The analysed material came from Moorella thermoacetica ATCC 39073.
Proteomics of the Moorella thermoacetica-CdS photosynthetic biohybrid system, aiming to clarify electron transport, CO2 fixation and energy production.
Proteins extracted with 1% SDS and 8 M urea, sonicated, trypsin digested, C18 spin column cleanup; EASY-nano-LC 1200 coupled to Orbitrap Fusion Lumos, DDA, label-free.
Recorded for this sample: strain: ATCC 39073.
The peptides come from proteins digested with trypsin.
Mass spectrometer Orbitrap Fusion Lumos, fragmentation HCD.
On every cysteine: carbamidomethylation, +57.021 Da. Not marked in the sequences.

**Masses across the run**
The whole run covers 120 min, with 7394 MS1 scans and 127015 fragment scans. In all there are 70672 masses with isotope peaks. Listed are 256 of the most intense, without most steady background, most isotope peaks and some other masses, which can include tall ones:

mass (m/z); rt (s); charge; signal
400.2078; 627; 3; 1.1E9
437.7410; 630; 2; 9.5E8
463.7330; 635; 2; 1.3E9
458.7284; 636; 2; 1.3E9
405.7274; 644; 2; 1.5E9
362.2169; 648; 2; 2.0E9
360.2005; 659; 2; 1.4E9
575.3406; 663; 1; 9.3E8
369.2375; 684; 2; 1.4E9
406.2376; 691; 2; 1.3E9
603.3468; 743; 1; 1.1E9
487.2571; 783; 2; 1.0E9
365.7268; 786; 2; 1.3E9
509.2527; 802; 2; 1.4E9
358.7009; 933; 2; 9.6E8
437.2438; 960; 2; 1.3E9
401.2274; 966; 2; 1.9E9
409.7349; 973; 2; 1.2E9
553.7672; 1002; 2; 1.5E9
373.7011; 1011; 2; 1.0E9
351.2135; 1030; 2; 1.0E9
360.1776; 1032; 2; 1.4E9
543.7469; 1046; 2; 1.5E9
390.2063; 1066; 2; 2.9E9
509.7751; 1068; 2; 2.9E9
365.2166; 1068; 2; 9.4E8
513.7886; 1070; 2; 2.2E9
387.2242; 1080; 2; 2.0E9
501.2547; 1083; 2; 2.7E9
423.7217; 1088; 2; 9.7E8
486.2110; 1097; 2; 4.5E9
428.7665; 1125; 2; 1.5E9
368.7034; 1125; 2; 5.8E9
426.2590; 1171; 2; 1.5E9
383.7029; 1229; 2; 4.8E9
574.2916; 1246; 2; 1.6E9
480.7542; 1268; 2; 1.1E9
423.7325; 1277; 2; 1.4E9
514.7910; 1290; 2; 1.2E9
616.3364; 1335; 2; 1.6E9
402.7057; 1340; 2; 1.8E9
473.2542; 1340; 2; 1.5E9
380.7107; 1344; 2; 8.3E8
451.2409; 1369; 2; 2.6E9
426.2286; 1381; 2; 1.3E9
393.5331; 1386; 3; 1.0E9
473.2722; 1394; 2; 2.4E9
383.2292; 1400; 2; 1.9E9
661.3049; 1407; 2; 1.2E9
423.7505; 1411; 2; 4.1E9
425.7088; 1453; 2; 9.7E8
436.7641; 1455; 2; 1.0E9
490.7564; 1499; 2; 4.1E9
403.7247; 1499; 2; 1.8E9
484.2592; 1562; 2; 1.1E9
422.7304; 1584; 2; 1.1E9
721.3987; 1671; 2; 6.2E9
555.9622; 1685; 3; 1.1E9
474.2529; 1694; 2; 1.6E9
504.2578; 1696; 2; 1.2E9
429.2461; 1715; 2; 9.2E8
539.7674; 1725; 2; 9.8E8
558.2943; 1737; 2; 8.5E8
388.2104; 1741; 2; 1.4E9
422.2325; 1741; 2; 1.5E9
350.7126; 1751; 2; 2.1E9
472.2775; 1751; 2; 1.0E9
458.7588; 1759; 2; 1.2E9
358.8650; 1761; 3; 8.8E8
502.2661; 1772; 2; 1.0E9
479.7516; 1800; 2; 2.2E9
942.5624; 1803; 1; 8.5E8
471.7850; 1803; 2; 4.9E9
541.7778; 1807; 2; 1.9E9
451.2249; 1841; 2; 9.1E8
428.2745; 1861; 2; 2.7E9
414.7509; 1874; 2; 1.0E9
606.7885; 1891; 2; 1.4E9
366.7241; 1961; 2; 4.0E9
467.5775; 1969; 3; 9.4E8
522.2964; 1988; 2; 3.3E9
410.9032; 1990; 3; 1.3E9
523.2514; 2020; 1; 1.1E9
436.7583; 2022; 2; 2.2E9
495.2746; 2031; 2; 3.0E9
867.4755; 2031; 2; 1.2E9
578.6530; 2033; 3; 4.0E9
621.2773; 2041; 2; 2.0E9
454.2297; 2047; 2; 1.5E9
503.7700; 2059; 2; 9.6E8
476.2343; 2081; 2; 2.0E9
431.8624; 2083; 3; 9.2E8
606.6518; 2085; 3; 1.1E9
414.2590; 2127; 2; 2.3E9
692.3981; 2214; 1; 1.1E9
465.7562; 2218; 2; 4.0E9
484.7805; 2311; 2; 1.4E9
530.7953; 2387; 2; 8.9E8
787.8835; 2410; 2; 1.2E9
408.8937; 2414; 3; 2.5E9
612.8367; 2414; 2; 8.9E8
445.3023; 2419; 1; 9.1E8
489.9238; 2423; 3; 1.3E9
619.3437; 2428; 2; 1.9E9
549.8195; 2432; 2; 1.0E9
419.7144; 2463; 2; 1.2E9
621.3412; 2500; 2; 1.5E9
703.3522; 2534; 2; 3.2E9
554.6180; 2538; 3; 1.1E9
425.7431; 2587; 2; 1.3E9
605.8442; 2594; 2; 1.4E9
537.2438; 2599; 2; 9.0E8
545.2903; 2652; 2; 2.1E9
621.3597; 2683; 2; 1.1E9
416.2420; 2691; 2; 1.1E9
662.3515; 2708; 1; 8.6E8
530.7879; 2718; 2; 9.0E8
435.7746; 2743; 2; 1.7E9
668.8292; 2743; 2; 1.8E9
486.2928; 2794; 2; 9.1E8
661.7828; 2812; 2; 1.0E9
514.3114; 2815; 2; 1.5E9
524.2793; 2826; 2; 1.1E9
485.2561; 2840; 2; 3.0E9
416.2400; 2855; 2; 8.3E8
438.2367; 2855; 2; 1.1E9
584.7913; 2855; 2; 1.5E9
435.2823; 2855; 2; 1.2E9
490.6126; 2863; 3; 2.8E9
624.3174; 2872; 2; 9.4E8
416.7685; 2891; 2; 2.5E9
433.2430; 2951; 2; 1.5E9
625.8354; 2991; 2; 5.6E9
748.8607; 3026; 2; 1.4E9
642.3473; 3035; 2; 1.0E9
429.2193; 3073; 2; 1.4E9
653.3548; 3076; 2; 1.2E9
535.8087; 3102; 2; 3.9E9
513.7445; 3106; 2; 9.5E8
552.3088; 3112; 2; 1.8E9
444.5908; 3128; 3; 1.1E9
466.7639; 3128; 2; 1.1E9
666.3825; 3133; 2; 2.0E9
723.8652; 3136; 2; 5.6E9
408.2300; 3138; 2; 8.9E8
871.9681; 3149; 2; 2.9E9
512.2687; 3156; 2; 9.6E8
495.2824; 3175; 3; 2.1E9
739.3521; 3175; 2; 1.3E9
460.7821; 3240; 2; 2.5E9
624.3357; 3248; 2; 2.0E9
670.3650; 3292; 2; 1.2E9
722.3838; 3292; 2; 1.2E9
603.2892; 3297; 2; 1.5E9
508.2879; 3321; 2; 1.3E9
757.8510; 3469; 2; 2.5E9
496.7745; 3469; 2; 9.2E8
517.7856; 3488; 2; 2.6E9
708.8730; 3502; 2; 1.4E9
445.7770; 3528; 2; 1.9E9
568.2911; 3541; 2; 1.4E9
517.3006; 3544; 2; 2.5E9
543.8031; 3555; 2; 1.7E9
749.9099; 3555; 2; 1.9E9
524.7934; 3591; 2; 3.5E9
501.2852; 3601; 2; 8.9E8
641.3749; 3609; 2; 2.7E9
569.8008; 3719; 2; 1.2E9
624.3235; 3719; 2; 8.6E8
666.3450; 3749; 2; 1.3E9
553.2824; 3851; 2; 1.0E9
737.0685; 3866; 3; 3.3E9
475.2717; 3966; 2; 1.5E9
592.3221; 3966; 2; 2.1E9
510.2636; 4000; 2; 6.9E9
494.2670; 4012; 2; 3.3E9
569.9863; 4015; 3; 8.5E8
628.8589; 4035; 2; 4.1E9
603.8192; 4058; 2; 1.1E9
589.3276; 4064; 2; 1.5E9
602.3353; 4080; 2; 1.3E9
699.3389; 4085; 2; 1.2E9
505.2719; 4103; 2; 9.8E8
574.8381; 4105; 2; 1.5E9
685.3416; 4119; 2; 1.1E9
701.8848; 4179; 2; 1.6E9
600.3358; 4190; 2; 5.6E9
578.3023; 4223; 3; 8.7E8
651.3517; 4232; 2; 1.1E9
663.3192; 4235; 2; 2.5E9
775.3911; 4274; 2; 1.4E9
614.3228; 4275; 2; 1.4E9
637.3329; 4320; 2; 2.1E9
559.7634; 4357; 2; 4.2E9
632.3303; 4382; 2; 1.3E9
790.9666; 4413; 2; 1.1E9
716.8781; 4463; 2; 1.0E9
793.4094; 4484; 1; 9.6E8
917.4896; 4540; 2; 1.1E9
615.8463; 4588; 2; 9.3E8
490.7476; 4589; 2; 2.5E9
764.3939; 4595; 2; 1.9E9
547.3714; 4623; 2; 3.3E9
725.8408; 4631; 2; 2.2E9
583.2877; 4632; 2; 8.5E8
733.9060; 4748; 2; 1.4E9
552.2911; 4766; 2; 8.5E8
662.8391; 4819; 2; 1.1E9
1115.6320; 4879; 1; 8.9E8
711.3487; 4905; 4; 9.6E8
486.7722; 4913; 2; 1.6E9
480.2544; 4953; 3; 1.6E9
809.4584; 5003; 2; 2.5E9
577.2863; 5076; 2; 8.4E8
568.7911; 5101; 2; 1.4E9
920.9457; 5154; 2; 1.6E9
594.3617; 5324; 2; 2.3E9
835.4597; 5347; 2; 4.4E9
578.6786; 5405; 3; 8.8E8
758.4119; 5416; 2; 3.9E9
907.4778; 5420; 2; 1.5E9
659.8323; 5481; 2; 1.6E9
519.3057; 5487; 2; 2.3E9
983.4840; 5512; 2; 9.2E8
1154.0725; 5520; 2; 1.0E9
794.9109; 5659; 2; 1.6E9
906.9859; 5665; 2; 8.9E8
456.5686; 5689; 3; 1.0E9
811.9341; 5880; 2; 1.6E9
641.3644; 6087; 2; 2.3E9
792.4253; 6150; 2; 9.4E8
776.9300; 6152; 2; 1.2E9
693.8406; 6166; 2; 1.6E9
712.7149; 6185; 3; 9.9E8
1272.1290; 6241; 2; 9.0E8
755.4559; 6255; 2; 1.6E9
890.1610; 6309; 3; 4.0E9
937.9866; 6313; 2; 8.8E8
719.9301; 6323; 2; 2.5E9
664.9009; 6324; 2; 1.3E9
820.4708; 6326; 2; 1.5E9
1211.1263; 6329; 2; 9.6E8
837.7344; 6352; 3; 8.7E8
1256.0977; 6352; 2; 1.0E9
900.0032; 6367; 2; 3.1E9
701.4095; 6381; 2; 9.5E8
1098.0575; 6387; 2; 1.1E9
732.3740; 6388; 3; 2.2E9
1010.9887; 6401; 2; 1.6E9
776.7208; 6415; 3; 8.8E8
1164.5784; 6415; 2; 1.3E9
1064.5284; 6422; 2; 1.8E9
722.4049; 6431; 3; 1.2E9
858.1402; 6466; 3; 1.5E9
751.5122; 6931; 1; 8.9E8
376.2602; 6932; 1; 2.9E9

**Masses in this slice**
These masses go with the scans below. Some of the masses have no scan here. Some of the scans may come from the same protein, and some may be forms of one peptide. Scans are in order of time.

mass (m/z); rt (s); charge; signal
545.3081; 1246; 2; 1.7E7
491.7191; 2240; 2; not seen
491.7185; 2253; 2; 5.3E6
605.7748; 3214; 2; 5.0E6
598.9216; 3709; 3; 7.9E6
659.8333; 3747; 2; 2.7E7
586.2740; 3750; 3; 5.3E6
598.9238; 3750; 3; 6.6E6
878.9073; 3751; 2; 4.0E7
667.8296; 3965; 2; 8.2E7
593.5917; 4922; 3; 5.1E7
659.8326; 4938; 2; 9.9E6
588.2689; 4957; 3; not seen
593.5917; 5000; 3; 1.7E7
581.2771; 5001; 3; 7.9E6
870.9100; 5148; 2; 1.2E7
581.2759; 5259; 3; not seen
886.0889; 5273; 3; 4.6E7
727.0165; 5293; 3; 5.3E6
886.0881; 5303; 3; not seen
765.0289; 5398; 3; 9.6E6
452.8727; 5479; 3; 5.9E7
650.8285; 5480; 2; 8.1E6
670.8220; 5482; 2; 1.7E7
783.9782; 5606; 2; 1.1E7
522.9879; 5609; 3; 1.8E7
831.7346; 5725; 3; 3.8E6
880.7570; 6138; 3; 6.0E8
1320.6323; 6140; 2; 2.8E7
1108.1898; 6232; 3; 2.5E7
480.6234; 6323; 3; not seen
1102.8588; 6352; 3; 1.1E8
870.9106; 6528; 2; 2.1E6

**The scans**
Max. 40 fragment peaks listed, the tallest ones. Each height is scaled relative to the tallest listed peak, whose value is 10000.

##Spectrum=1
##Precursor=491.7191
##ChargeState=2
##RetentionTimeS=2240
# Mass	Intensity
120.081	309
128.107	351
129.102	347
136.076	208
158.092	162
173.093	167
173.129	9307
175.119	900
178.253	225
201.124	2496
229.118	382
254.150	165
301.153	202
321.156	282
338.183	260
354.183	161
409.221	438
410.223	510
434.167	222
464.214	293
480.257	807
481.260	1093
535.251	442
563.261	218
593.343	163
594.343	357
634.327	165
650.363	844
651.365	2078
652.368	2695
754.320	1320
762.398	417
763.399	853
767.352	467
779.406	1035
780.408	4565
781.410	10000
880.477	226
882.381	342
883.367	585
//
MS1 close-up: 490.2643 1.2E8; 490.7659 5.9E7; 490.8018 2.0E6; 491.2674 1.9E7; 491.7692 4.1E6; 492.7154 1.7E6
Best hit: VEGMEFDR, 40%
Protein: Chaperonin GroEL 1 (groEL1, Q2RL13), if the peptide is right
Explained peaks:
120.081 imm. F
158.092 y1-NH3
175.119 y1
201.124 a2
229.118 b2
754.320 y6
883.367 y7

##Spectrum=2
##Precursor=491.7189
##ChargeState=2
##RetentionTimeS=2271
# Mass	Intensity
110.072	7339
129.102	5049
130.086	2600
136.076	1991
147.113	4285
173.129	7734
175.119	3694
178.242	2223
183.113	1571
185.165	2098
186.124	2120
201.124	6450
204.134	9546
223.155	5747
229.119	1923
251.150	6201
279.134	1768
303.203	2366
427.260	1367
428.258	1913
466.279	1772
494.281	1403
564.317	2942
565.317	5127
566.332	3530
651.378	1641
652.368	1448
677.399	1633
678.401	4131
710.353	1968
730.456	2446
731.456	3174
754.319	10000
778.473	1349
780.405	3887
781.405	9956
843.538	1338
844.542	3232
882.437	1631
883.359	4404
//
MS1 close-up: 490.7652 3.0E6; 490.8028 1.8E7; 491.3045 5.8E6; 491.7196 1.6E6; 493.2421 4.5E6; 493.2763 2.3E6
Best hit: VEGMEFDR, 50%
Protein: Chaperonin GroEL 1 (groEL1, Q2RL13), if the peptide is right
Explained peaks:
175.119 y1
201.124 a2
229.119 b2
754.319 y6
883.359 y7

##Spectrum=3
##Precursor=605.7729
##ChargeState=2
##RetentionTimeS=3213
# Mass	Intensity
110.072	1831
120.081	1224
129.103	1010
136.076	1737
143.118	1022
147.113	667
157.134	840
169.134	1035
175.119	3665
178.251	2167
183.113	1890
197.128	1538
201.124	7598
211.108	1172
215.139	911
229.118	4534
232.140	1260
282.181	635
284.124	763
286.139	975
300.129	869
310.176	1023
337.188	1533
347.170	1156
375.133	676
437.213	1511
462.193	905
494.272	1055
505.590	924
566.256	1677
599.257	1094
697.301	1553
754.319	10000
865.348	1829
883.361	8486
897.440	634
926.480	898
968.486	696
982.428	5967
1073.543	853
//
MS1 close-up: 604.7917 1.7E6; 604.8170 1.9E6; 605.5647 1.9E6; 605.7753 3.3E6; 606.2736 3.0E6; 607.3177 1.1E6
Best hit: EVVEGMEFDR, 99%
Protein: Chaperonin GroEL 1 (groEL1, Q2RL13)
Explained peaks:
120.081 imm. F
175.119 y1
201.124 a2
211.108 b2-H2O
229.118 b2
286.139 int VEG
310.176 b3-H2O
437.213 y3
566.256 y4
697.301 y5
754.319 y6
865.348 y7-H2O
883.361 y7
982.428 y8

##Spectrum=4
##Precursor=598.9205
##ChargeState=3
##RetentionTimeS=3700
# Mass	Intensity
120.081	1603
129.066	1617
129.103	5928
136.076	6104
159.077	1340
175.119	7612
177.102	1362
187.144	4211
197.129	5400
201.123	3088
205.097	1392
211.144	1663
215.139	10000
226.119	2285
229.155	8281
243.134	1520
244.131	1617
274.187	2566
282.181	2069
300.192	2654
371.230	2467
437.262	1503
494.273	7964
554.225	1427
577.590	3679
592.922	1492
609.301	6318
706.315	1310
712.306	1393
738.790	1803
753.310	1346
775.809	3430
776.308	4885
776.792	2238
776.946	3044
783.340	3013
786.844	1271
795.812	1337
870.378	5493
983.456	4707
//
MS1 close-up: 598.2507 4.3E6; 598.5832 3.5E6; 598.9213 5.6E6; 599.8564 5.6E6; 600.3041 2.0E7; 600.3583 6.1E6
Best hit: no confident match

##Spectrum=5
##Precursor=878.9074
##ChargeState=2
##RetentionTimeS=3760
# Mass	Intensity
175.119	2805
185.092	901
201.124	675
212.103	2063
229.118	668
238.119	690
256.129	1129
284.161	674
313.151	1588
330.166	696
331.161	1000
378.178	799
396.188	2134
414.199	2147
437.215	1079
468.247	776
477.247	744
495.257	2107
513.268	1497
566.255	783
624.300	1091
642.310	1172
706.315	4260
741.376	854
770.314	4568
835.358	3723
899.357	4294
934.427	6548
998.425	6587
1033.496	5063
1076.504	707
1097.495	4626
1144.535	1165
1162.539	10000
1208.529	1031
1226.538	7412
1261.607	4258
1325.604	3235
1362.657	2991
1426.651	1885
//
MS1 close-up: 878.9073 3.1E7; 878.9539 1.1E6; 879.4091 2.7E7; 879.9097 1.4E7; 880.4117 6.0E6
Against scan 3, this peptide measures about 546.27 Da heavier. The peaks in common include scan 3's y1, y3 and y4.
Best hit: GTATTVEVVEGM(+15.99)EFDR, 99%
Protein: Chaperonin GroEL 1 (groEL1, Q2RL13)
Explained peaks:
175.119 y1
201.124 int TV
212.103 b3-H2O
229.118 int VE
313.151 b4-H2O
330.166 int TVE
331.161 b4
414.199 b5-H2O
437.215 y3
513.268 b6-H2O
566.255 y4
642.310 b7-H2O
706.315 y6-CH4SO
741.376 b8-H2O
770.314 y6
835.358 y7-CH4SO
899.357 y7
934.427 y8-CH4SO
998.425 y8
1033.496 y9-CH4SO
1097.495 y9
1162.539 y10-CH4SO
1208.529 y10-H2O
1226.538 y10
1261.607 y11-CH4SO
1325.604 y11
1362.657 y12-CH4SO
1426.651 y12

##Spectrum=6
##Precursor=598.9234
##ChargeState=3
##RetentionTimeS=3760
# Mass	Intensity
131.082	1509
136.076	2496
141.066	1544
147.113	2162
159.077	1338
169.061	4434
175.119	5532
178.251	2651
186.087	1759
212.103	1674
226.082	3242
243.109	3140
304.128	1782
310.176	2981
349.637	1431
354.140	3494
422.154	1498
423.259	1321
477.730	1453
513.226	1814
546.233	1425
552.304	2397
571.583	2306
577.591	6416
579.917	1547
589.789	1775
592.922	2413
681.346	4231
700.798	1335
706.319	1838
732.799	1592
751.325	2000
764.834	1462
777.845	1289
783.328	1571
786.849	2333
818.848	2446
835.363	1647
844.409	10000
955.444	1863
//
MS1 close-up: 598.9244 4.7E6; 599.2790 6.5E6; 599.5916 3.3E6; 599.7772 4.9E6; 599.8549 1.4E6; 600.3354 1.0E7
Best hit: GTATTVEVVEGM(+15.99)EFDR + a calcium ion in place of two protons (+37.947 Da) (site open), 30%
Protein: Chaperonin GroEL 1 (groEL1, Q2RL13), if the peptide is right
Explained peaks:
131.082 a2
141.066 b2-H2O
159.077 b2
175.119 y1
212.103 b3-H2O
546.233 y14+++
577.591 p-CH4SO+++
579.917 y15+++
592.922 p-H2O+++
706.319 y6-CH4SO
732.799 y12++
751.325 y13-CH4SO++
783.328 y13++
786.849 y14-CH4SO++
818.848 y14++
835.363 y7-CH4SO

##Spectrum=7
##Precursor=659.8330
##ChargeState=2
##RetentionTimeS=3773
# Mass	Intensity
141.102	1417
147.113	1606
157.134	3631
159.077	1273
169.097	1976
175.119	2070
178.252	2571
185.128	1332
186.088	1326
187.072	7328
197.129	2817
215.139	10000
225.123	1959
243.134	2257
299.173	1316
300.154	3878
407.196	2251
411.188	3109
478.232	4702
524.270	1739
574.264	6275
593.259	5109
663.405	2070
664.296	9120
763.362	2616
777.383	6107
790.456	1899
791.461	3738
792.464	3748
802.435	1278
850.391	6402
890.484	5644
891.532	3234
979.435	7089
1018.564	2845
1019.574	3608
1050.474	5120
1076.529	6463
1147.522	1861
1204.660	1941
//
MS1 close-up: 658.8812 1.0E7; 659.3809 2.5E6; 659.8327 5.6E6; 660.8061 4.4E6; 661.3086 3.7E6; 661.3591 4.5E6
Best hit: EIGELIADAMEK, 99%
Protein: Chaperonin GroEL 1 (groEL1, Q2RL13)
Explained peaks:
147.113 y1
157.134 int IA-CO
159.077 int GE-CO
185.128 int IA
187.072 int GE
215.139 a2
225.123 b2-H2O
243.134 b2
300.154 b3
407.196 y3
411.188 b4-H2O
478.232 y4
524.270 b5-H2O
593.259 y5
664.296 y6
777.383 y7
1076.529 y10

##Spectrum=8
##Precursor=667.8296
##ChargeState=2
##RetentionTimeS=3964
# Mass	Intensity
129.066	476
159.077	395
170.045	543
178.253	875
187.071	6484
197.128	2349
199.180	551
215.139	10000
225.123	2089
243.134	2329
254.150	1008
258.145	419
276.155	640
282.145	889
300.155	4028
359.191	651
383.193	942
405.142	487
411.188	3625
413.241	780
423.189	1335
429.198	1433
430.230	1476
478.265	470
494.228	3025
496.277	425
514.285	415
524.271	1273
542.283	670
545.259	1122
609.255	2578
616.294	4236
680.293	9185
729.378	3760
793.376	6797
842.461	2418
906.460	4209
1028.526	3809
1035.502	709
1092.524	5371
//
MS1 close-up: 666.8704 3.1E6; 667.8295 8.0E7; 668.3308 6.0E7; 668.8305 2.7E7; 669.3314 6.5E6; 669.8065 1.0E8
Against scan 7, this peptide measures about 15.99 Da heavier. Shared peaks include that scan's b2 and b3. Shifted by that mass: scan 7's y3 to 423.189, y4 to 494.228, y5 to 609.255, y6 to 680.293, y7 to 793.376.
Best hit: EIGELIADAM(+15.99)EK, 99%
Protein: Chaperonin GroEL 1 (groEL1, Q2RL13)
Explained peaks:
159.077 int GE-CO
187.071 int GE
215.139 a2
225.123 b2-H2O
243.134 b2
258.145 y2-H2O
276.155 y2
282.145 b3-H2O
300.155 b3
359.191 y3-CH4SO
405.142 int ADAM(+15.99)
411.188 b4-H2O
413.241 int IGEL
423.189 y3
429.198 b4
430.230 y4-CH4SO
494.228 y4
514.285 a5
524.271 b5-H2O
542.283 b5
545.259 y5-CH4SO
609.255 y5
616.294 y6-CH4SO
680.293 y6
729.378 y7-CH4SO
793.376 y7
842.461 y8-CH4SO
906.460 y8
1028.526 y10-CH4SO
1035.502 y9
1092.524 y10

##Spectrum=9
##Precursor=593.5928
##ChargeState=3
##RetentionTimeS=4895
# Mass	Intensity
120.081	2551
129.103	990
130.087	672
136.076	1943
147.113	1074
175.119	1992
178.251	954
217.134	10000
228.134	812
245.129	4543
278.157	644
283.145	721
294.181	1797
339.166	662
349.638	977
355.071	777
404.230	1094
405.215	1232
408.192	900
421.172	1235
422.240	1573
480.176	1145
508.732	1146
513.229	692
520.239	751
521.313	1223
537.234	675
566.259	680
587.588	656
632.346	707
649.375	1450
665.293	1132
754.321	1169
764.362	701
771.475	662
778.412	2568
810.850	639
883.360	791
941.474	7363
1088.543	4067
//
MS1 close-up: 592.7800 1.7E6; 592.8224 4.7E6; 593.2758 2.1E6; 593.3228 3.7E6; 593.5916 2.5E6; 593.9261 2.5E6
Best hit: GTATTVEVVEGMEFDR with a potassium ion in place of a proton (+37.956 Da) (unlocalised), 40%
Protein: Chaperonin GroEL 1 (groEL1, Q2RL13), if the peptide is right
Explained peaks:
120.081 imm. F
175.119 y1
566.259 y4
587.588 p-H2O+++
754.321 y6
810.850 y14++
883.360 y7

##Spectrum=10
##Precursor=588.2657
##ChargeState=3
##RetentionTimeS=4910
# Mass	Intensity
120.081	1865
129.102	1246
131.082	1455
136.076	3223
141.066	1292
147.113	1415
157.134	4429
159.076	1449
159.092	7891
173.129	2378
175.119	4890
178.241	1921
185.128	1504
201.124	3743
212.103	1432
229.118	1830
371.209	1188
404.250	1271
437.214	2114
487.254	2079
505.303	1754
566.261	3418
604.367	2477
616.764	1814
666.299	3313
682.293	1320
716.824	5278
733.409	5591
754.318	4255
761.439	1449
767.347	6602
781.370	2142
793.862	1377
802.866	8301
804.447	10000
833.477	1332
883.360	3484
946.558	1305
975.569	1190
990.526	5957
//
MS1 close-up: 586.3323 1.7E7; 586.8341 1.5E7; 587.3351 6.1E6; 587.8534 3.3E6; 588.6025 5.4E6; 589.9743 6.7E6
Relative to scan 5, this peptide measures about 5.98 Da heavier. The peaks in common include scan 5's y1, y3 and y4.
Best hit: GTATTVEVVEGMEFDR + a sodium ion in place of a proton (+21.982 Da) (site open), 90%
Protein: Chaperonin GroEL 1 (groEL1, Q2RL13)
Explained peaks:
120.081 imm. F
131.082 a2
141.066 b2-H2O
159.076 b2
173.129 int TV-CO
175.119 y1
201.124 int TV
212.103 b3-H2O
229.118 int VE
437.214 y3
566.261 y4
616.764 y10++
666.299 y11++
716.824 y12++
754.318 y6
767.347 y13++
781.370 b8
793.862 y14-H2O++
802.866 y14++
883.360 y7

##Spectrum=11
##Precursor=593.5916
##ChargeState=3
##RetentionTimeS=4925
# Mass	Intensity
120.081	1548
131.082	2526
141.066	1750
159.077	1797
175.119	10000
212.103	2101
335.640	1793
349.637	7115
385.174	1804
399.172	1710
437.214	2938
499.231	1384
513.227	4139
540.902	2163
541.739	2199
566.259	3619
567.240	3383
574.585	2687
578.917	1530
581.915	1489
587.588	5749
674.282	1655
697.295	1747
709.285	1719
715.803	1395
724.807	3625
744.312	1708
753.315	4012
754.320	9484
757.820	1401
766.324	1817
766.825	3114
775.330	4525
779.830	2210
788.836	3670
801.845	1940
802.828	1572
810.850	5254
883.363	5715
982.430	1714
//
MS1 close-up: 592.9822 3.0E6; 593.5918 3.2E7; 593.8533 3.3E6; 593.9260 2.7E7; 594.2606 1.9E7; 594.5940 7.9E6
Against scan 10, the neutral mass is about 15.98 Da heavier. Recurring here: scan 10's b2, y1, y3, y4, y6 and y7. Moved by the same mass, divided by the ion's charge: scan 10's y11++ to 674.282, y12++ to 724.807, y13++ to 775.330, y14++ to 810.850.
Best hit: GTATTVEVVEGMEFDR with a calcium ion in place of two protons (+37.947 Da) (unlocalised), 90%
Protein: Chaperonin GroEL 1 (groEL1, Q2RL13)
Explained peaks:
120.081 imm. F
131.082 a2
141.066 b2-H2O
159.077 b2
175.119 y1
212.103 b3-H2O
437.214 y3
540.902 y14+++
566.259 y4
574.585 y15+++
587.588 p-H2O+++
674.282 y11++
697.295 y5
715.803 y12-H2O++
724.807 y12++
754.320 y6
766.324 y13-H2O++
766.825 y13-H2O++ isotope
775.330 y13++
801.845 y14-H2O++
810.850 y14++
883.363 y7
982.430 y8

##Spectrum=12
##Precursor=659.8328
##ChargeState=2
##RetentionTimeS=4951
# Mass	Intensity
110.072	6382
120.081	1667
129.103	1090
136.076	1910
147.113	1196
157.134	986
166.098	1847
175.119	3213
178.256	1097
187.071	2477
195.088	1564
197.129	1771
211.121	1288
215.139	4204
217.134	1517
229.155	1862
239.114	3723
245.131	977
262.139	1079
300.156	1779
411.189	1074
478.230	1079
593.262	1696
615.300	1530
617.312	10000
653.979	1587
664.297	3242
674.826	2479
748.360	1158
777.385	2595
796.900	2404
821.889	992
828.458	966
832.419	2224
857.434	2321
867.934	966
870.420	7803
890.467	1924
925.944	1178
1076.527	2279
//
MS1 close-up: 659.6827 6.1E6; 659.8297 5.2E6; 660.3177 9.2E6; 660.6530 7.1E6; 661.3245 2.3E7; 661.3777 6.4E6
The same precursor as scan 7, but 20 min later. Shared peaks include that scan's b3, y1, y4, y5, y6, y7 and y10.
Best hit: EIGELIADAMEK, 99%
Protein: Chaperonin GroEL 1 (groEL1, Q2RL13)
Explained peaks:
129.103 y1-H2O
147.113 y1
215.139 a2
300.156 b3
411.189 b4-H2O
478.230 y4
593.262 y5
664.297 y6
777.385 y7
890.467 y8
1076.527 y10

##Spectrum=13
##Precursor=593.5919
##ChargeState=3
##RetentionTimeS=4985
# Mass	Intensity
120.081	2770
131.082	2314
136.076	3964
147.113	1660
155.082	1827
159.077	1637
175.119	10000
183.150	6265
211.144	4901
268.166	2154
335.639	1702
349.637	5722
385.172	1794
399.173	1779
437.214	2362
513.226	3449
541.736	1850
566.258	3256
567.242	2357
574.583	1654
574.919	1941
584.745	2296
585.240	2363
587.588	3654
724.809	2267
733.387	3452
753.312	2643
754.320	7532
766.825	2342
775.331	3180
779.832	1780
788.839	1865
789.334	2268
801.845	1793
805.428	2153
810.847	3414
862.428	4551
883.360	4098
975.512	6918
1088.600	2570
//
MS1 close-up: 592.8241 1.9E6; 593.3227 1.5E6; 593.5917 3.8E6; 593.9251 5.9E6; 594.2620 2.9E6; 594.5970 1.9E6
Same precursor as scan 11. Recurring here: that scan's y3, y4, y6, y7, y12++, y13++, y14++ and y15+++.
Best hit: GTATTVEVVEGMEFDR, carrying a calcium ion in place of two protons (+37.947 Da) at an undetermined site, 90%
Protein: Chaperonin GroEL 1 (groEL1, Q2RL13)
Explained peaks:
120.081 imm. F
131.082 a2
159.077 b2
175.119 y1
437.214 y3
566.258 y4
574.583 y15+++
574.919 y15+++ isotope
587.588 p-H2O+++
724.809 y12++
754.320 y6
766.825 y13-NH3++
775.331 y13++
801.845 y14-H2O++
810.847 y14++
883.360 y7

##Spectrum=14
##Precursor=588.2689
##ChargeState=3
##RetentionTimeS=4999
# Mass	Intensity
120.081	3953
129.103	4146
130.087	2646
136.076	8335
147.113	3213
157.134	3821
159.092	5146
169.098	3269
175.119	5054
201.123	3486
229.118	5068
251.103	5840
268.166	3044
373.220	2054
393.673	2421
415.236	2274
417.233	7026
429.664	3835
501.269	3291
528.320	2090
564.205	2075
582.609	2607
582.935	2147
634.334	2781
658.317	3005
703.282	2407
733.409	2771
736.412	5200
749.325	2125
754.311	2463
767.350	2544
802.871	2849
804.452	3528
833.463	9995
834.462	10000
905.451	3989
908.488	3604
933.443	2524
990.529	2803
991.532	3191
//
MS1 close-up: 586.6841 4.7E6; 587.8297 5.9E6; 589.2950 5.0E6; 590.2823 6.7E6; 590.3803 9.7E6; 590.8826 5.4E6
Best hit: GTATTVEVVEGMEFDR with a sodium ion in place of a proton (+21.982 Da); the site is not settled, 40%; or GSGYTFTDYAMHWVK, 15%
More than one sequence is compatible with the scan.
Protein: Chaperonin GroEL 1 (groEL1, Q2RL13), if the peptide is right
Explained peaks under the best match:
120.081 imm. F
175.119 y1
754.311 y6
767.350 y13++
802.871 y14++

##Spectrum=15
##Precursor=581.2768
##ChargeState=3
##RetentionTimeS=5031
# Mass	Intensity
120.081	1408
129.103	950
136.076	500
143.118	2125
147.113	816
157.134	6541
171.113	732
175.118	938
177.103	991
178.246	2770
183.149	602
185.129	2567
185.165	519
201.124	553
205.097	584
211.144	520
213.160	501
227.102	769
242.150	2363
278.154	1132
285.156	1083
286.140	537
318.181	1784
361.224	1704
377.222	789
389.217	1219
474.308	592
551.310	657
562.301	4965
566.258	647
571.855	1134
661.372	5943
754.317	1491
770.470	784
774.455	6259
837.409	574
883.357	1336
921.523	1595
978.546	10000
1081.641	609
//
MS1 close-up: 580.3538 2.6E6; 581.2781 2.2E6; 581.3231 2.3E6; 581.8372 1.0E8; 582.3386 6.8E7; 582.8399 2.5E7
Best hit: GTATTVEVVEGMEFDR via the M+1 peak, 80%
Protein: Chaperonin GroEL 1 (groEL1, Q2RL13), if the peptide is right
Explained peaks:
120.081 imm. F
175.118 y1
566.258 y4
754.317 y6
883.357 y7

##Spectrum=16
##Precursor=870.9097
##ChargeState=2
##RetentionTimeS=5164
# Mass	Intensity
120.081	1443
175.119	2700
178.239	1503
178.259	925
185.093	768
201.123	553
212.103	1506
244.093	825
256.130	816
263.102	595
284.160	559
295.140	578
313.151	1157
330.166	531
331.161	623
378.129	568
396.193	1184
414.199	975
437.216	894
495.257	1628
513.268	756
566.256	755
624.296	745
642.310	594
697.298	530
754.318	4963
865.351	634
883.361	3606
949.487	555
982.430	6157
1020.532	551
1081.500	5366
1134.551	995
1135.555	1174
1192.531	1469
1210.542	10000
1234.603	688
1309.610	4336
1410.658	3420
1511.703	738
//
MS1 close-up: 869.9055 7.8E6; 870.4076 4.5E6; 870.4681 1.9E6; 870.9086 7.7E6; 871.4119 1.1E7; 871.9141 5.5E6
Compared with scan 5, the neutral mass is about 16.00 Da lighter. Shared peaks include scan 5's b4, y1, y3 and y4. Moved by the same mass: that scan's y6 to 754.318, y7 to 883.361, y8 to 982.430, y9 to 1081.500, y10 to 1210.542.
Best hit: GTATTVEVVEGMEFDR, 99%
Protein: Chaperonin GroEL 1 (groEL1, Q2RL13)
Explained peaks:
120.081 imm. F
175.119 y1
201.123 int TV
212.103 b3-H2O
263.102 int FD
313.151 b4-H2O
330.166 int TVE
331.161 b4
414.199 b5-H2O
437.216 y3
513.268 b6-H2O
566.256 y4
642.310 b7-H2O
697.298 y5
754.318 y6
865.351 y7-H2O
883.361 y7
982.430 y8
1081.500 y9
1192.531 y10-H2O
1210.542 y10
1309.610 y11
1410.658 y12
1511.703 y13

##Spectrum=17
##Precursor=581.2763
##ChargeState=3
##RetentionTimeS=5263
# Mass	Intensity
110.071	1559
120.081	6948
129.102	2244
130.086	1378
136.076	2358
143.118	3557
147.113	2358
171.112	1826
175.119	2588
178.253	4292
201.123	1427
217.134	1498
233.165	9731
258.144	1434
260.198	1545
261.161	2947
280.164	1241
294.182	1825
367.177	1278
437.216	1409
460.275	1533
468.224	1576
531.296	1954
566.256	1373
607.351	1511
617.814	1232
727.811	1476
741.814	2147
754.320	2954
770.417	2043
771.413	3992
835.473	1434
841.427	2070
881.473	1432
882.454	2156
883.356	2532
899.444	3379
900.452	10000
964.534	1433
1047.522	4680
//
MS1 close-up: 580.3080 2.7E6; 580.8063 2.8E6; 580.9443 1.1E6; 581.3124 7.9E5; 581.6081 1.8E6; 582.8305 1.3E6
Best hit: GTATTVEVVEGMEFDR via the M+1 peak, 80%
Protein: Chaperonin GroEL 1 (groEL1, Q2RL13), if the peptide is right
Explained peaks:
120.081 imm. F
175.119 y1
437.216 y3
566.256 y4
754.320 y6
883.356 y7

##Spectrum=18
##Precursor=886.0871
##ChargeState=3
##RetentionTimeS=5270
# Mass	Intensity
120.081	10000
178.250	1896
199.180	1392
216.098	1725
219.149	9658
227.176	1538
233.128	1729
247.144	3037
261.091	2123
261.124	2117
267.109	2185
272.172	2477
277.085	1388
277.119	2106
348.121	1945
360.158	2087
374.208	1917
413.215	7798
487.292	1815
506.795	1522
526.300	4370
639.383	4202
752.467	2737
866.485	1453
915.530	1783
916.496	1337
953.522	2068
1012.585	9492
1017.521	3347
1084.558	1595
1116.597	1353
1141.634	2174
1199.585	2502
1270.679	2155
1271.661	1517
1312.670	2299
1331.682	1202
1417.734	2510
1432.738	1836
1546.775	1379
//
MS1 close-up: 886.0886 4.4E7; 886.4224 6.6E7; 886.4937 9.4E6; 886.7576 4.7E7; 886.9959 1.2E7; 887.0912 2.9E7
Best hit: FVTNTEAM(+15.99)EAEFEEPYILIHEK, 99%
Protein: Chaperonin GroEL 1 (groEL1, Q2RL13)
Explained peaks:
120.081 imm. F
199.180 int IL-CO
216.098 int TN
219.149 a2
227.176 int IL
233.128 int PY-CO
247.144 b2
261.124 int PY
267.109 int HE
277.085 int M(+15.99)E
277.119 int EF
348.121 int EAM(+15.99)
374.208 int PYI
413.215 y3
487.292 int PYIL
506.795 y8++
526.300 y4
639.383 y5
752.467 y6
915.530 y7
1012.585 y8
1141.634 y9
1270.679 y10
1417.734 y11
1546.775 y12

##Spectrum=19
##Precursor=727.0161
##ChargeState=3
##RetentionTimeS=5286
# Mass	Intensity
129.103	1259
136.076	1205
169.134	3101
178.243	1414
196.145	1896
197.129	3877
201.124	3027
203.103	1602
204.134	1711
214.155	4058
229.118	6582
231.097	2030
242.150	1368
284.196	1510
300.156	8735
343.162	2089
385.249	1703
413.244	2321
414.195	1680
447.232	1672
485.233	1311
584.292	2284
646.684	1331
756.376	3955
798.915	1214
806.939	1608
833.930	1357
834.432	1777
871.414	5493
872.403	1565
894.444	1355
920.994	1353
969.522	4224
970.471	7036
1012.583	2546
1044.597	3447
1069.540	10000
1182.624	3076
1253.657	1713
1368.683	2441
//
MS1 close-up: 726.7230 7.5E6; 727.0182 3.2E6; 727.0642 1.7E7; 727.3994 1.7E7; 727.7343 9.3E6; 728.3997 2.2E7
Best hit: TEAMEAEFEEPYILIHEK, 55%
Protein: Chaperonin GroEL 1 (groEL1, Q2RL13), if the peptide is right
Explained peaks:
129.103 y1-H2O
136.076 imm. Y
203.103 a2
231.097 b2
1012.583 y8
1253.657 y10-NH3

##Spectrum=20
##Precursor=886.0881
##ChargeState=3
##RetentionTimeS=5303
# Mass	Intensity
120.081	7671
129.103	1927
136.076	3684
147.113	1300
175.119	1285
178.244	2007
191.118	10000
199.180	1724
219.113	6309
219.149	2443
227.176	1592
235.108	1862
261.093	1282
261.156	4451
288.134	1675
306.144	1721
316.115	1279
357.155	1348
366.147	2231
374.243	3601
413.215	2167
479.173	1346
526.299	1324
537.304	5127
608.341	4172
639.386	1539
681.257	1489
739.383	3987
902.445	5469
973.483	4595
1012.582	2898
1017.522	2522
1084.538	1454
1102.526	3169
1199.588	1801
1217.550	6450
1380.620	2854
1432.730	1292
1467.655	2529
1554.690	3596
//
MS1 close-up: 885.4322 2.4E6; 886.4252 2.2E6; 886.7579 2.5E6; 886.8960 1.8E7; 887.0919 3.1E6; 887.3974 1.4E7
Same precursor as scan 18. Recurring here: that scan's y3, y4, y5 and y8.
Best hit: FVTNTEAM(+15.99)EAEFEEPYILIHEK, 60%
Protein: Chaperonin GroEL 1 (groEL1, Q2RL13), if the peptide is right
Explained peaks:
120.081 imm. F
129.103 y1-H2O
136.076 imm. Y
147.113 y1
219.149 a2
413.215 y3
526.299 y4
639.386 y5
1012.582 y8

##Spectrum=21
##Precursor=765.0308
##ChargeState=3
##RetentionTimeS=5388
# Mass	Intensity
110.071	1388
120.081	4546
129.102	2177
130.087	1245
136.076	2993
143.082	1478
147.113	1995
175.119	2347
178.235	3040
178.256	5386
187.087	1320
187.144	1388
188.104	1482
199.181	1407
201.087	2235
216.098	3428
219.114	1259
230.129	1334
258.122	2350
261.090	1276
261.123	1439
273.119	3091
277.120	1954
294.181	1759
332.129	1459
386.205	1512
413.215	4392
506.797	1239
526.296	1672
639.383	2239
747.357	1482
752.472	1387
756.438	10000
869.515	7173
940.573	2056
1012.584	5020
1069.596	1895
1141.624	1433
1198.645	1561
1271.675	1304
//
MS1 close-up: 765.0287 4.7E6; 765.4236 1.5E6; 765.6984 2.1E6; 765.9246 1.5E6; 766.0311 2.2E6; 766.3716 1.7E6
Against scan 18, the neutral mass is about 363.17 Da lighter. The peaks in common include that scan's y3, y4, y5, y6, y8, y8++ and y9.
Best hit: NTEAMEAEFEEPYILIHEK, 90%
Protein: Chaperonin GroEL 1 (groEL1, Q2RL13)
Explained peaks:
110.071 imm. H
120.081 imm. F
129.102 y1-H2O
130.087 y1-NH3
136.076 imm. Y
147.113 y1
188.104 a2
216.098 b2
332.129 int EAM
413.215 y3
506.797 y8++
526.296 y4
639.383 y5
752.472 y6
1012.584 y8
1141.624 y9

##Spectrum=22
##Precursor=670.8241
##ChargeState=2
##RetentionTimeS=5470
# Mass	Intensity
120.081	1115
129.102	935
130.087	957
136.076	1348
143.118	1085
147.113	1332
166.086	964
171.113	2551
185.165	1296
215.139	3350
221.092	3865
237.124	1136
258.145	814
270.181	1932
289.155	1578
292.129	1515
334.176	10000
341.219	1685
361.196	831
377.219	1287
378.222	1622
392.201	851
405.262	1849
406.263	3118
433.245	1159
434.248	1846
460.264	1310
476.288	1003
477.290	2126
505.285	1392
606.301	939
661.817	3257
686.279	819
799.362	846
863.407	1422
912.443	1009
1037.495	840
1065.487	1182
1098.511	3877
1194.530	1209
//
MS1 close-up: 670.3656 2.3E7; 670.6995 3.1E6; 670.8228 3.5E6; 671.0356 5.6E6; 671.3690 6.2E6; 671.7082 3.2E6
Against scan 7, the neutral mass is about 21.98 Da heavier. Shared peaks include that scan's y1. Moved by the same mass: scan 7's y6 to 686.279, y7 to 799.362, y10 to 1098.511.
Best hit: EIGELIADAMEK and a sodium ion in place of a proton (+21.982 Da), position not fixed by the fragments, 90%
Protein: Chaperonin GroEL 1 (groEL1, Q2RL13)
Explained peaks:
129.102 y1-H2O
130.087 y1-NH3
147.113 y1
215.139 a2
258.145 y2-H2O
606.301 y11++
661.817 p-H2O++
686.279 y6
799.362 y7
863.407 b8
912.443 y8
1037.495 a10
1065.487 b10
1098.511 y10
1194.530 b11

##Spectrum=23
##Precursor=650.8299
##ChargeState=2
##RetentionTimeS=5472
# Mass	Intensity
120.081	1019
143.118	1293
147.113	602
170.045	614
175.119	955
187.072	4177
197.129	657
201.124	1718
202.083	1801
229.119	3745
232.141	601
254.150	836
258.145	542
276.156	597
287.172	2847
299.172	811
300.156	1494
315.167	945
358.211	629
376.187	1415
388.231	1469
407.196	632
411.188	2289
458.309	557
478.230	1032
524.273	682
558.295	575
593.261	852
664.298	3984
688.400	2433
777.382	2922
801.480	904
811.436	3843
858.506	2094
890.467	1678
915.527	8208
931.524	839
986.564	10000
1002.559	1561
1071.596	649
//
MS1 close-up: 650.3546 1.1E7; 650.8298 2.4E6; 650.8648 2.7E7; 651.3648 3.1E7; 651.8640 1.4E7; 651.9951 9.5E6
Relative to scan 12, the neutral mass is about 18.01 Da lighter. The peaks in common include that scan's b3, y1, y4, y5, y6, y7 and y8.
Best hit: EIGE(-18.01)LIADAMEK, 85%; or E(-18.01)IGELIADAMEK, 5%
Positional isomers that this scan does not fully resolve.
Protein: Chaperonin GroEL 1 (groEL1, Q2RL13)
Explained peaks under the best match:
147.113 y1
258.145 y2-H2O
276.156 y2
300.156 b3
407.196 y3
411.188 b4
478.230 y4
524.273 b5
593.261 y5
664.298 y6
777.382 y7
890.467 y8

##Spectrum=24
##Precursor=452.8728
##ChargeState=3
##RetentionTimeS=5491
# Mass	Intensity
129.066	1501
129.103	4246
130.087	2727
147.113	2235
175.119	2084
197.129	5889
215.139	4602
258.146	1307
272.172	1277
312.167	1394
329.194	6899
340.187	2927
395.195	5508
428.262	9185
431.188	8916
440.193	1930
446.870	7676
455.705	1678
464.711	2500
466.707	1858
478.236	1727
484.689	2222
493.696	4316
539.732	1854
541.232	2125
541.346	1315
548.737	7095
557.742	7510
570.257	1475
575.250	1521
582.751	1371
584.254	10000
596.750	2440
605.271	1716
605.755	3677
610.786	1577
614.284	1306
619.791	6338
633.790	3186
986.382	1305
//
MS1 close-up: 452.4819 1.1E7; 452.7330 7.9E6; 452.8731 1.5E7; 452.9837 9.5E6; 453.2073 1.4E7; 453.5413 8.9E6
Best hit: EIGELIADAMEK with a calcium ion in place of two protons (+37.947 Da) (unlocalised), 40%
Protein: Chaperonin GroEL 1 (groEL1, Q2RL13), if the peptide is right
Explained peaks:
129.103 y1-H2O
130.087 y1-NH3
147.113 y1
215.139 a2
258.146 y2-H2O
446.870 p-H2O+++
478.236 y4
548.737 y10-H2O++
557.742 y10++
575.250 y5-H2O
605.271 y11-H2O++
614.284 y11++

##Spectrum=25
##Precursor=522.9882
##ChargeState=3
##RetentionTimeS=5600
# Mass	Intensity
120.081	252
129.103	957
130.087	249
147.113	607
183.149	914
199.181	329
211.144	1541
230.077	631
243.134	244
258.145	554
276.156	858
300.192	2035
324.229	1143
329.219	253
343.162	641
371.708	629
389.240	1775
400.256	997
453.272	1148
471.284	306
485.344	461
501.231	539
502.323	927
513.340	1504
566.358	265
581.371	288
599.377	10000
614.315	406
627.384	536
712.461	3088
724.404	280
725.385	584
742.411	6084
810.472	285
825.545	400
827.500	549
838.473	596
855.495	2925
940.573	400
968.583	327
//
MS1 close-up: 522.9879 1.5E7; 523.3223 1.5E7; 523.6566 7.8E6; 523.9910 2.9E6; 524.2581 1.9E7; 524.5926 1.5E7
Best hit: KISAINDLLPLLEK, 99%
Protein: Chaperonin GroEL 1 (groEL1, Q2RL13)
Explained peaks:
129.103 y1-H2O
130.087 y1-NH3
147.113 y1
183.149 int LP-CO
211.144 int LP
230.077 int ND
243.134 int LE
258.145 y2-H2O
276.156 y2
300.192 y5++
324.229 int LLP
329.219 b3
343.162 int IND
371.708 b7++
389.240 y3
400.256 b4
453.272 int PLLE
485.344 a5
502.323 y4
513.340 b5
581.371 y5-H2O
599.377 y5
627.384 b6
712.461 y6
724.404 b7-H2O
725.385 b7-NH3
742.411 b7
825.545 y7
827.500 a8
838.473 b8-NH3
855.495 b8
940.573 y8
968.583 b9

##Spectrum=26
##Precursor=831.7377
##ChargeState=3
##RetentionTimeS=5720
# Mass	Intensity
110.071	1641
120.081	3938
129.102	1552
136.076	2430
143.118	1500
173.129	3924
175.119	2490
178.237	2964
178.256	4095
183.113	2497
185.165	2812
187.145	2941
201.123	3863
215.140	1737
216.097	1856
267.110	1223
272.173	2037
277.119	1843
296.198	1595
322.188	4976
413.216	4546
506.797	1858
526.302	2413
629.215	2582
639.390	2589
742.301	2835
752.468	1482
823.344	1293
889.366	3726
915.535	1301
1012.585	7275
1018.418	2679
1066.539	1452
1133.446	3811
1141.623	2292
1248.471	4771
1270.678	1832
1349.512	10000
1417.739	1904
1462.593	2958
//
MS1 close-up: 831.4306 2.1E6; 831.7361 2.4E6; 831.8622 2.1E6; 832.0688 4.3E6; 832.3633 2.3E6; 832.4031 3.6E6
Compared with scan 21, the neutral mass is about 200.12 Da heavier. Shared peaks include scan 21's y3, y4, y5, y6, y8, y8++ and y9.
Best hit: VTNTEAMEAEFEEPYILIHEK, 99%
Protein: Chaperonin GroEL 1 (groEL1, Q2RL13)
Explained peaks:
110.071 imm. H
120.081 imm. F
129.102 y1-H2O
136.076 imm. Y
173.129 a2
183.113 b2-H2O
201.123 b2
413.216 y3
506.797 y8++
526.302 y4
639.390 y5
752.468 y6
915.535 y7
1012.585 y8
1141.623 y9
1270.678 y10
1417.739 y11

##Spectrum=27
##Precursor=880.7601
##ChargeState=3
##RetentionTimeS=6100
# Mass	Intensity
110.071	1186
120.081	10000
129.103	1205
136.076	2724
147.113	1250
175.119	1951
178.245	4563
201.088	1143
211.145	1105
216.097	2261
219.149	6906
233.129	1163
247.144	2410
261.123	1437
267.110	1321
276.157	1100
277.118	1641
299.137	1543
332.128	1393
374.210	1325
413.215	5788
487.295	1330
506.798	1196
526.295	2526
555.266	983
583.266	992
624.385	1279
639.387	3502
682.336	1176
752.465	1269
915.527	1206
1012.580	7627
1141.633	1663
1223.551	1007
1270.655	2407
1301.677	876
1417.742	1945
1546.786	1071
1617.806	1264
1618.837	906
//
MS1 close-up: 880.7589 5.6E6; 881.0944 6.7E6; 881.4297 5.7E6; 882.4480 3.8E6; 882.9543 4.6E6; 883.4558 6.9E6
Relative to scan 18, the neutral mass is about 15.98 Da lighter. Shared peaks include that scan's y6, y7, y8, y8++, y9, y10, y11 and y12.
Best hit: FVTNTEAMEAEFEEPYILIHEK, 99%
Protein: Chaperonin GroEL 1 (groEL1, Q2RL13)
Explained peaks:
110.071 imm. H
120.081 imm. F
129.103 y1-H2O
136.076 imm. Y
147.113 y1
201.088 int EA
216.097 int TN
219.149 a2
233.129 int PY-CO
247.144 b2
261.123 int PY
267.110 int HE
276.157 y2
277.118 int EF
332.128 int EAM
374.210 int PYI
413.215 y3
487.295 int PYIL
506.798 y8++
526.295 y4
639.387 y5
752.465 y6
915.527 y7
1012.580 y8
1141.633 y9
1270.655 y10
1417.742 y11
1546.786 y12
1617.806 y13

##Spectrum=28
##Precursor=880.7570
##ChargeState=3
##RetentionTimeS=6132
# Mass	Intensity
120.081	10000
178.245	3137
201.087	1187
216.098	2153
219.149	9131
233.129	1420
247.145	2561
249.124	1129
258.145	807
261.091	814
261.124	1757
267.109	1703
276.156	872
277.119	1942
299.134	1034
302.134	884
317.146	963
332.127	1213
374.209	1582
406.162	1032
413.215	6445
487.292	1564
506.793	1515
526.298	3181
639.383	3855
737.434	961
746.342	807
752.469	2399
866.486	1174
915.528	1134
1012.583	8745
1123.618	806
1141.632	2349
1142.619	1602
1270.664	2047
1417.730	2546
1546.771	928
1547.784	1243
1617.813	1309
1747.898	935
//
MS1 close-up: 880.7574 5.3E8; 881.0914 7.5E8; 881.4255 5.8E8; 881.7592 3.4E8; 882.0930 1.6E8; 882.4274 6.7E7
Same precursor as scan 27. Recurring here: scan 27's y7, y8, y8++, y9, y10, y11, y12 and y13.
Best hit: FVTNTEAMEAEFEEPYILIHEK, 99%
Protein: Chaperonin GroEL 1 (groEL1, Q2RL13)
Explained peaks:
120.081 imm. F
201.087 int EA
216.098 int TN
219.149 a2
233.129 int PY-CO
247.145 b2
249.124 int EF-CO
258.145 y2-H2O
261.091 int ME
261.124 int PY
267.109 int HE
276.156 y2
277.119 int EF
299.134 int TNT-H2O
302.134 int TEA
317.146 int TNT
332.127 int EAM
374.209 int PYI
406.162 int EFE
413.215 y3
487.292 int PYIL
506.793 y8++
526.298 y4
639.383 y5
737.434 int PYILIH
746.342 b7-NH3
752.469 y6
915.528 y7
1012.583 y8
1123.618 y9-H2O
1141.632 y9
1270.664 y10
1417.730 y11
1546.771 y12
1547.784 y12 isotope
1617.813 y13

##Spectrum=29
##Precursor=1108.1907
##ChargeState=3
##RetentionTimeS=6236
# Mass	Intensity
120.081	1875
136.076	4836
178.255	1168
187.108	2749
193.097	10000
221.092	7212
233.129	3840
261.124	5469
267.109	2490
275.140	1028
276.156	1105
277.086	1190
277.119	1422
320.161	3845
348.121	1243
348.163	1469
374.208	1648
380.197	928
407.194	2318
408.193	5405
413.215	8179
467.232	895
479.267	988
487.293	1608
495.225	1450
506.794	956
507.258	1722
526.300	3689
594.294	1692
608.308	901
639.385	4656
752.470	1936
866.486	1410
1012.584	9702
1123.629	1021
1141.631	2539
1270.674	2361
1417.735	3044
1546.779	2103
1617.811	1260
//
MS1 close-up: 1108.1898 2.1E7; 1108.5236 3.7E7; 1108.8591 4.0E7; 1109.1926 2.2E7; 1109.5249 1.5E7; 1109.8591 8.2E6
Relative to scan 18, this peptide measures about 666.31 Da heavier. Shared peaks include that scan's y5, y6, y8, y8++, y9, y10, y11 and y12.
Best hit: GYVSPYFVTNTEAM(+15.99)EAEFEEPYILIHEK, 99%
Protein: Chaperonin GroEL 1 (groEL1, Q2RL13)
Explained peaks:
120.081 imm. F
136.076 imm. Y
187.108 int VS
193.097 a2
221.092 b2
233.129 int PY-CO
261.124 int PY
267.109 int HE
276.156 y2
277.086 int M(+15.99)E
277.119 int EF
320.161 b3
348.121 int EAM(+15.99)
374.208 int PYI
380.197 int IHE
407.194 b4
408.193 int PYF
413.215 y3
487.293 int PYIL
495.225 int SPYF
506.794 y8++
507.258 int PYFV
526.300 y4
608.308 int PYFVT
639.385 y5
752.470 y6
1012.584 y8
1123.629 y9-H2O
1141.631 y9
1270.674 y10
1417.735 y11
1546.779 y12
1617.811 y13

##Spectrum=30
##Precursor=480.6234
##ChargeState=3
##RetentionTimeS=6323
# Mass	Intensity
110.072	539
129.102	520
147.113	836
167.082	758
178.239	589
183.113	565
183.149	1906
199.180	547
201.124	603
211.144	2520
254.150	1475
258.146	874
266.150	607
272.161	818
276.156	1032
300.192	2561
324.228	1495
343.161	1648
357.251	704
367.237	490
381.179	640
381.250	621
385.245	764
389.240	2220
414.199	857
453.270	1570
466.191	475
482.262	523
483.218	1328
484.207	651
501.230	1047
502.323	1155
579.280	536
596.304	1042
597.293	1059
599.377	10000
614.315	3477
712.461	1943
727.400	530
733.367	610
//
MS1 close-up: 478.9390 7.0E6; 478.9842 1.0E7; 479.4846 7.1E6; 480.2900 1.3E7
Best hit: ISAINDLLPLLEK via the M+1 peak, 99%
Protein: Chaperonin GroEL 1 (groEL1, Q2RL13)
Explained peaks:
129.102 y1-H2O
147.113 y1
183.113 b2-H2O
183.149 int LP-CO
201.124 b2
211.144 int LP
254.150 b3-H2O
258.146 y2-H2O
272.161 b3
276.156 y2
300.192 y5++
324.228 int LLP
343.161 int IND
357.251 a4
367.237 b4-H2O
385.245 b4
389.240 y3
414.199 int AIND
453.270 int PLLE
482.262 b5-NH3
502.323 y4
596.304 b6-H2O
597.293 b6-NH3
599.377 y5
614.315 b6
712.461 y6
727.400 b7

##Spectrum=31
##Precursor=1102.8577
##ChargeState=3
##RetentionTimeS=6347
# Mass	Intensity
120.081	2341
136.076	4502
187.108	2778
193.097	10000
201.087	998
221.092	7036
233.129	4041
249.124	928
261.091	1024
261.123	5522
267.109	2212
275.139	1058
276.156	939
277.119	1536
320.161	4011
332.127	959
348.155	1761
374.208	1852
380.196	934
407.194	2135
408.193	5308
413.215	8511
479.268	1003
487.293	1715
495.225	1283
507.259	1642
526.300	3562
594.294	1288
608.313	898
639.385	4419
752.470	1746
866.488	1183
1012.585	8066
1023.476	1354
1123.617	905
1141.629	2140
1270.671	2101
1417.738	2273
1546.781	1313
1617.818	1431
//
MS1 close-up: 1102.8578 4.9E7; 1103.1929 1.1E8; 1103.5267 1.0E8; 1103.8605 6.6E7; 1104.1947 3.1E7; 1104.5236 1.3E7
Compared with scan 29, this peptide measures about 16.00 Da lighter. The peaks in common include that scan's y5, y6, y8, y9, y10, y11, y12 and y13.
Best hit: GYVSPYFVTNTEAMEAEFEEPYILIHEK, 99%
Protein: Chaperonin GroEL 1 (groEL1, Q2RL13)
Explained peaks:
120.081 imm. F
136.076 imm. Y
187.108 int VS
193.097 a2
201.087 int EA
221.092 b2
233.129 int PY-CO
249.124 int EF-CO
261.091 int ME
261.123 int PY
267.109 int HE
276.156 y2
277.119 int EF
320.161 b3
332.127 int EAM
348.155 int SPY
374.208 int PYI
380.196 int IHE
407.194 b4
408.193 int PYF
413.215 y3
487.293 int PYIL
495.225 int SPYF
507.259 int PYFV
526.300 y4
608.313 int PYFVT
639.385 y5
752.470 y6
1012.585 y8
1123.617 y9-H2O
1141.629 y9
1270.671 y10
1417.738 y11
1546.781 y12
1617.818 y13

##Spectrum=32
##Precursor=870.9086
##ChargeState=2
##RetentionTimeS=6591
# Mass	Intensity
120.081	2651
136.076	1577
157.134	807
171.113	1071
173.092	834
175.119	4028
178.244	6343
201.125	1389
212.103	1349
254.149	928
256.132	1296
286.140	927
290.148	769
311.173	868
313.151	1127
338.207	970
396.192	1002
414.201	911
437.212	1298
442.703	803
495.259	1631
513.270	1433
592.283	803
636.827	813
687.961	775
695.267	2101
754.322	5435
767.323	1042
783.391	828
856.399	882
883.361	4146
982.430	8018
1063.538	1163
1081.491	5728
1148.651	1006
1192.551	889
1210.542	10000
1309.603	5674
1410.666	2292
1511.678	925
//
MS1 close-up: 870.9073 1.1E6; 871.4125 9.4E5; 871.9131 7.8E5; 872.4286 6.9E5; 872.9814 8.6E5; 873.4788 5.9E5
Same precursor as scan 16, but 24 min later. The peaks in common include that scan's y6, y7, y8, y9, y10, y11, y12 and y13.
Best hit: GTATTVEVVEGMEFDR, 99%
Protein: Chaperonin GroEL 1 (groEL1, Q2RL13)
Explained peaks:
120.081 imm. F
173.092 int TA
175.119 y1
201.125 int TV
212.103 b3-H2O
286.140 int VEG
290.148 y2
313.151 b4-H2O
414.201 b5-H2O
437.212 y3
513.270 b6-H2O
754.322 y6
883.361 y7
982.430 y8
1081.491 y9
1192.551 y10-H2O
1210.542 y10
1309.603 y11
1410.666 y12
1511.678 y13

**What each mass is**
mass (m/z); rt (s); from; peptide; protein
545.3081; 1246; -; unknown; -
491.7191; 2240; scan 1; VEGMEFDR (only a guess); groEL1, if the peptide is right
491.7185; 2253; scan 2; VEGMEFDR (uncertain); groEL1, if the peptide is right
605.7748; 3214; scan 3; EVVEGMEFDR; groEL1
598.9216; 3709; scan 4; unknown; -
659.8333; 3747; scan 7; EIGELIADAMEK; groEL1
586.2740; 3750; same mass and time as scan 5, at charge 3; GTATTVEVVEGM(+15.99)EFDR; groEL1
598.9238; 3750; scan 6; GTATTVEVVEGM(+15.99)EFDR + a calcium ion in place of two protons (+37.947 Da) (site open) (only a guess); groEL1, if the peptide is right
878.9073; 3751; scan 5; GTATTVEVVEGM(+15.99)EFDR; groEL1
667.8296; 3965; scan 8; EIGELIADAM(+15.99)EK; groEL1
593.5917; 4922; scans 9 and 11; GTATTVEVVEGMEFDR with a calcium ion in place of two protons (+37.947 Da) (unlocalised); groEL1
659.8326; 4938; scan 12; EIGELIADAMEK; groEL1
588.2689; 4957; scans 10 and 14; GTATTVEVVEGMEFDR with a sodium ion in place of a proton (+21.982 Da); the site is not settled; groEL1
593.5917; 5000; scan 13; GTATTVEVVEGMEFDR with a calcium ion in place of two protons (+37.947 Da); the site is not settled; groEL1
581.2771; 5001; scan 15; GTATTVEVVEGMEFDR via the M+1 peak (uncertain); groEL1, if the peptide is right
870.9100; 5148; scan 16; GTATTVEVVEGMEFDR; groEL1
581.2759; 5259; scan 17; GTATTVEVVEGMEFDR via the M+1 peak (uncertain); groEL1, if the peptide is right
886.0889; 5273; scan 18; FVTNTEAM(+15.99)EAEFEEPYILIHEK; groEL1
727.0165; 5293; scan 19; TEAMEAEFEEPYILIHEK (uncertain); groEL1, if the peptide is right
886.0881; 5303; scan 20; FVTNTEAM(+15.99)EAEFEEPYILIHEK (uncertain); groEL1, if the peptide is right
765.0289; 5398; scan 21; NTEAMEAEFEEPYILIHEK; groEL1
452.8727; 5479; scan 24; EIGELIADAMEK and a calcium ion in place of two protons (+37.947 Da), position not fixed by the fragments (only a guess); groEL1, if the peptide is right
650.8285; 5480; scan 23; EIGE(-18.01)LIADAMEK (site uncertain); groEL1
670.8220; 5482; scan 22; EIGELIADAMEK with a sodium ion in place of a proton (+21.982 Da); the site is not settled; groEL1
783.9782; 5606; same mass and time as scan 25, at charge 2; KISAINDLLPLLEK; groEL1
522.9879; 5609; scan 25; KISAINDLLPLLEK; groEL1
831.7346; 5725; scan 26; VTNTEAMEAEFEEPYILIHEK; groEL1
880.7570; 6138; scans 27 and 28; FVTNTEAMEAEFEEPYILIHEK; groEL1
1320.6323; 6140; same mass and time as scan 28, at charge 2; FVTNTEAMEAEFEEPYILIHEK; groEL1
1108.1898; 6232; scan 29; GYVSPYFVTNTEAM(+15.99)EAEFEEPYILIHEK; groEL1
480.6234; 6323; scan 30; ISAINDLLPLLEK via the M+1 peak; groEL1
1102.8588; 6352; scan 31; GYVSPYFVTNTEAMEAEFEEPYILIHEK; groEL1
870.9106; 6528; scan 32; GTATTVEVVEGMEFDR; groEL1

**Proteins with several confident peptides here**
- Scans 3, 5, 7, 8, 10, 11, 12, 13, 16, 18, 21, 22, 23, 25, 26, 27, 28, 29, 30, 31 and 32: 9 peptides of Chaperonin GroEL 1 (groEL1, Q2RL13). These scans cover residues 156-167 and 181-238 of its 539 residues. Scans 1, 2, 6, 9, 14, 15, 17, 19, 20 and 24 may belong here too.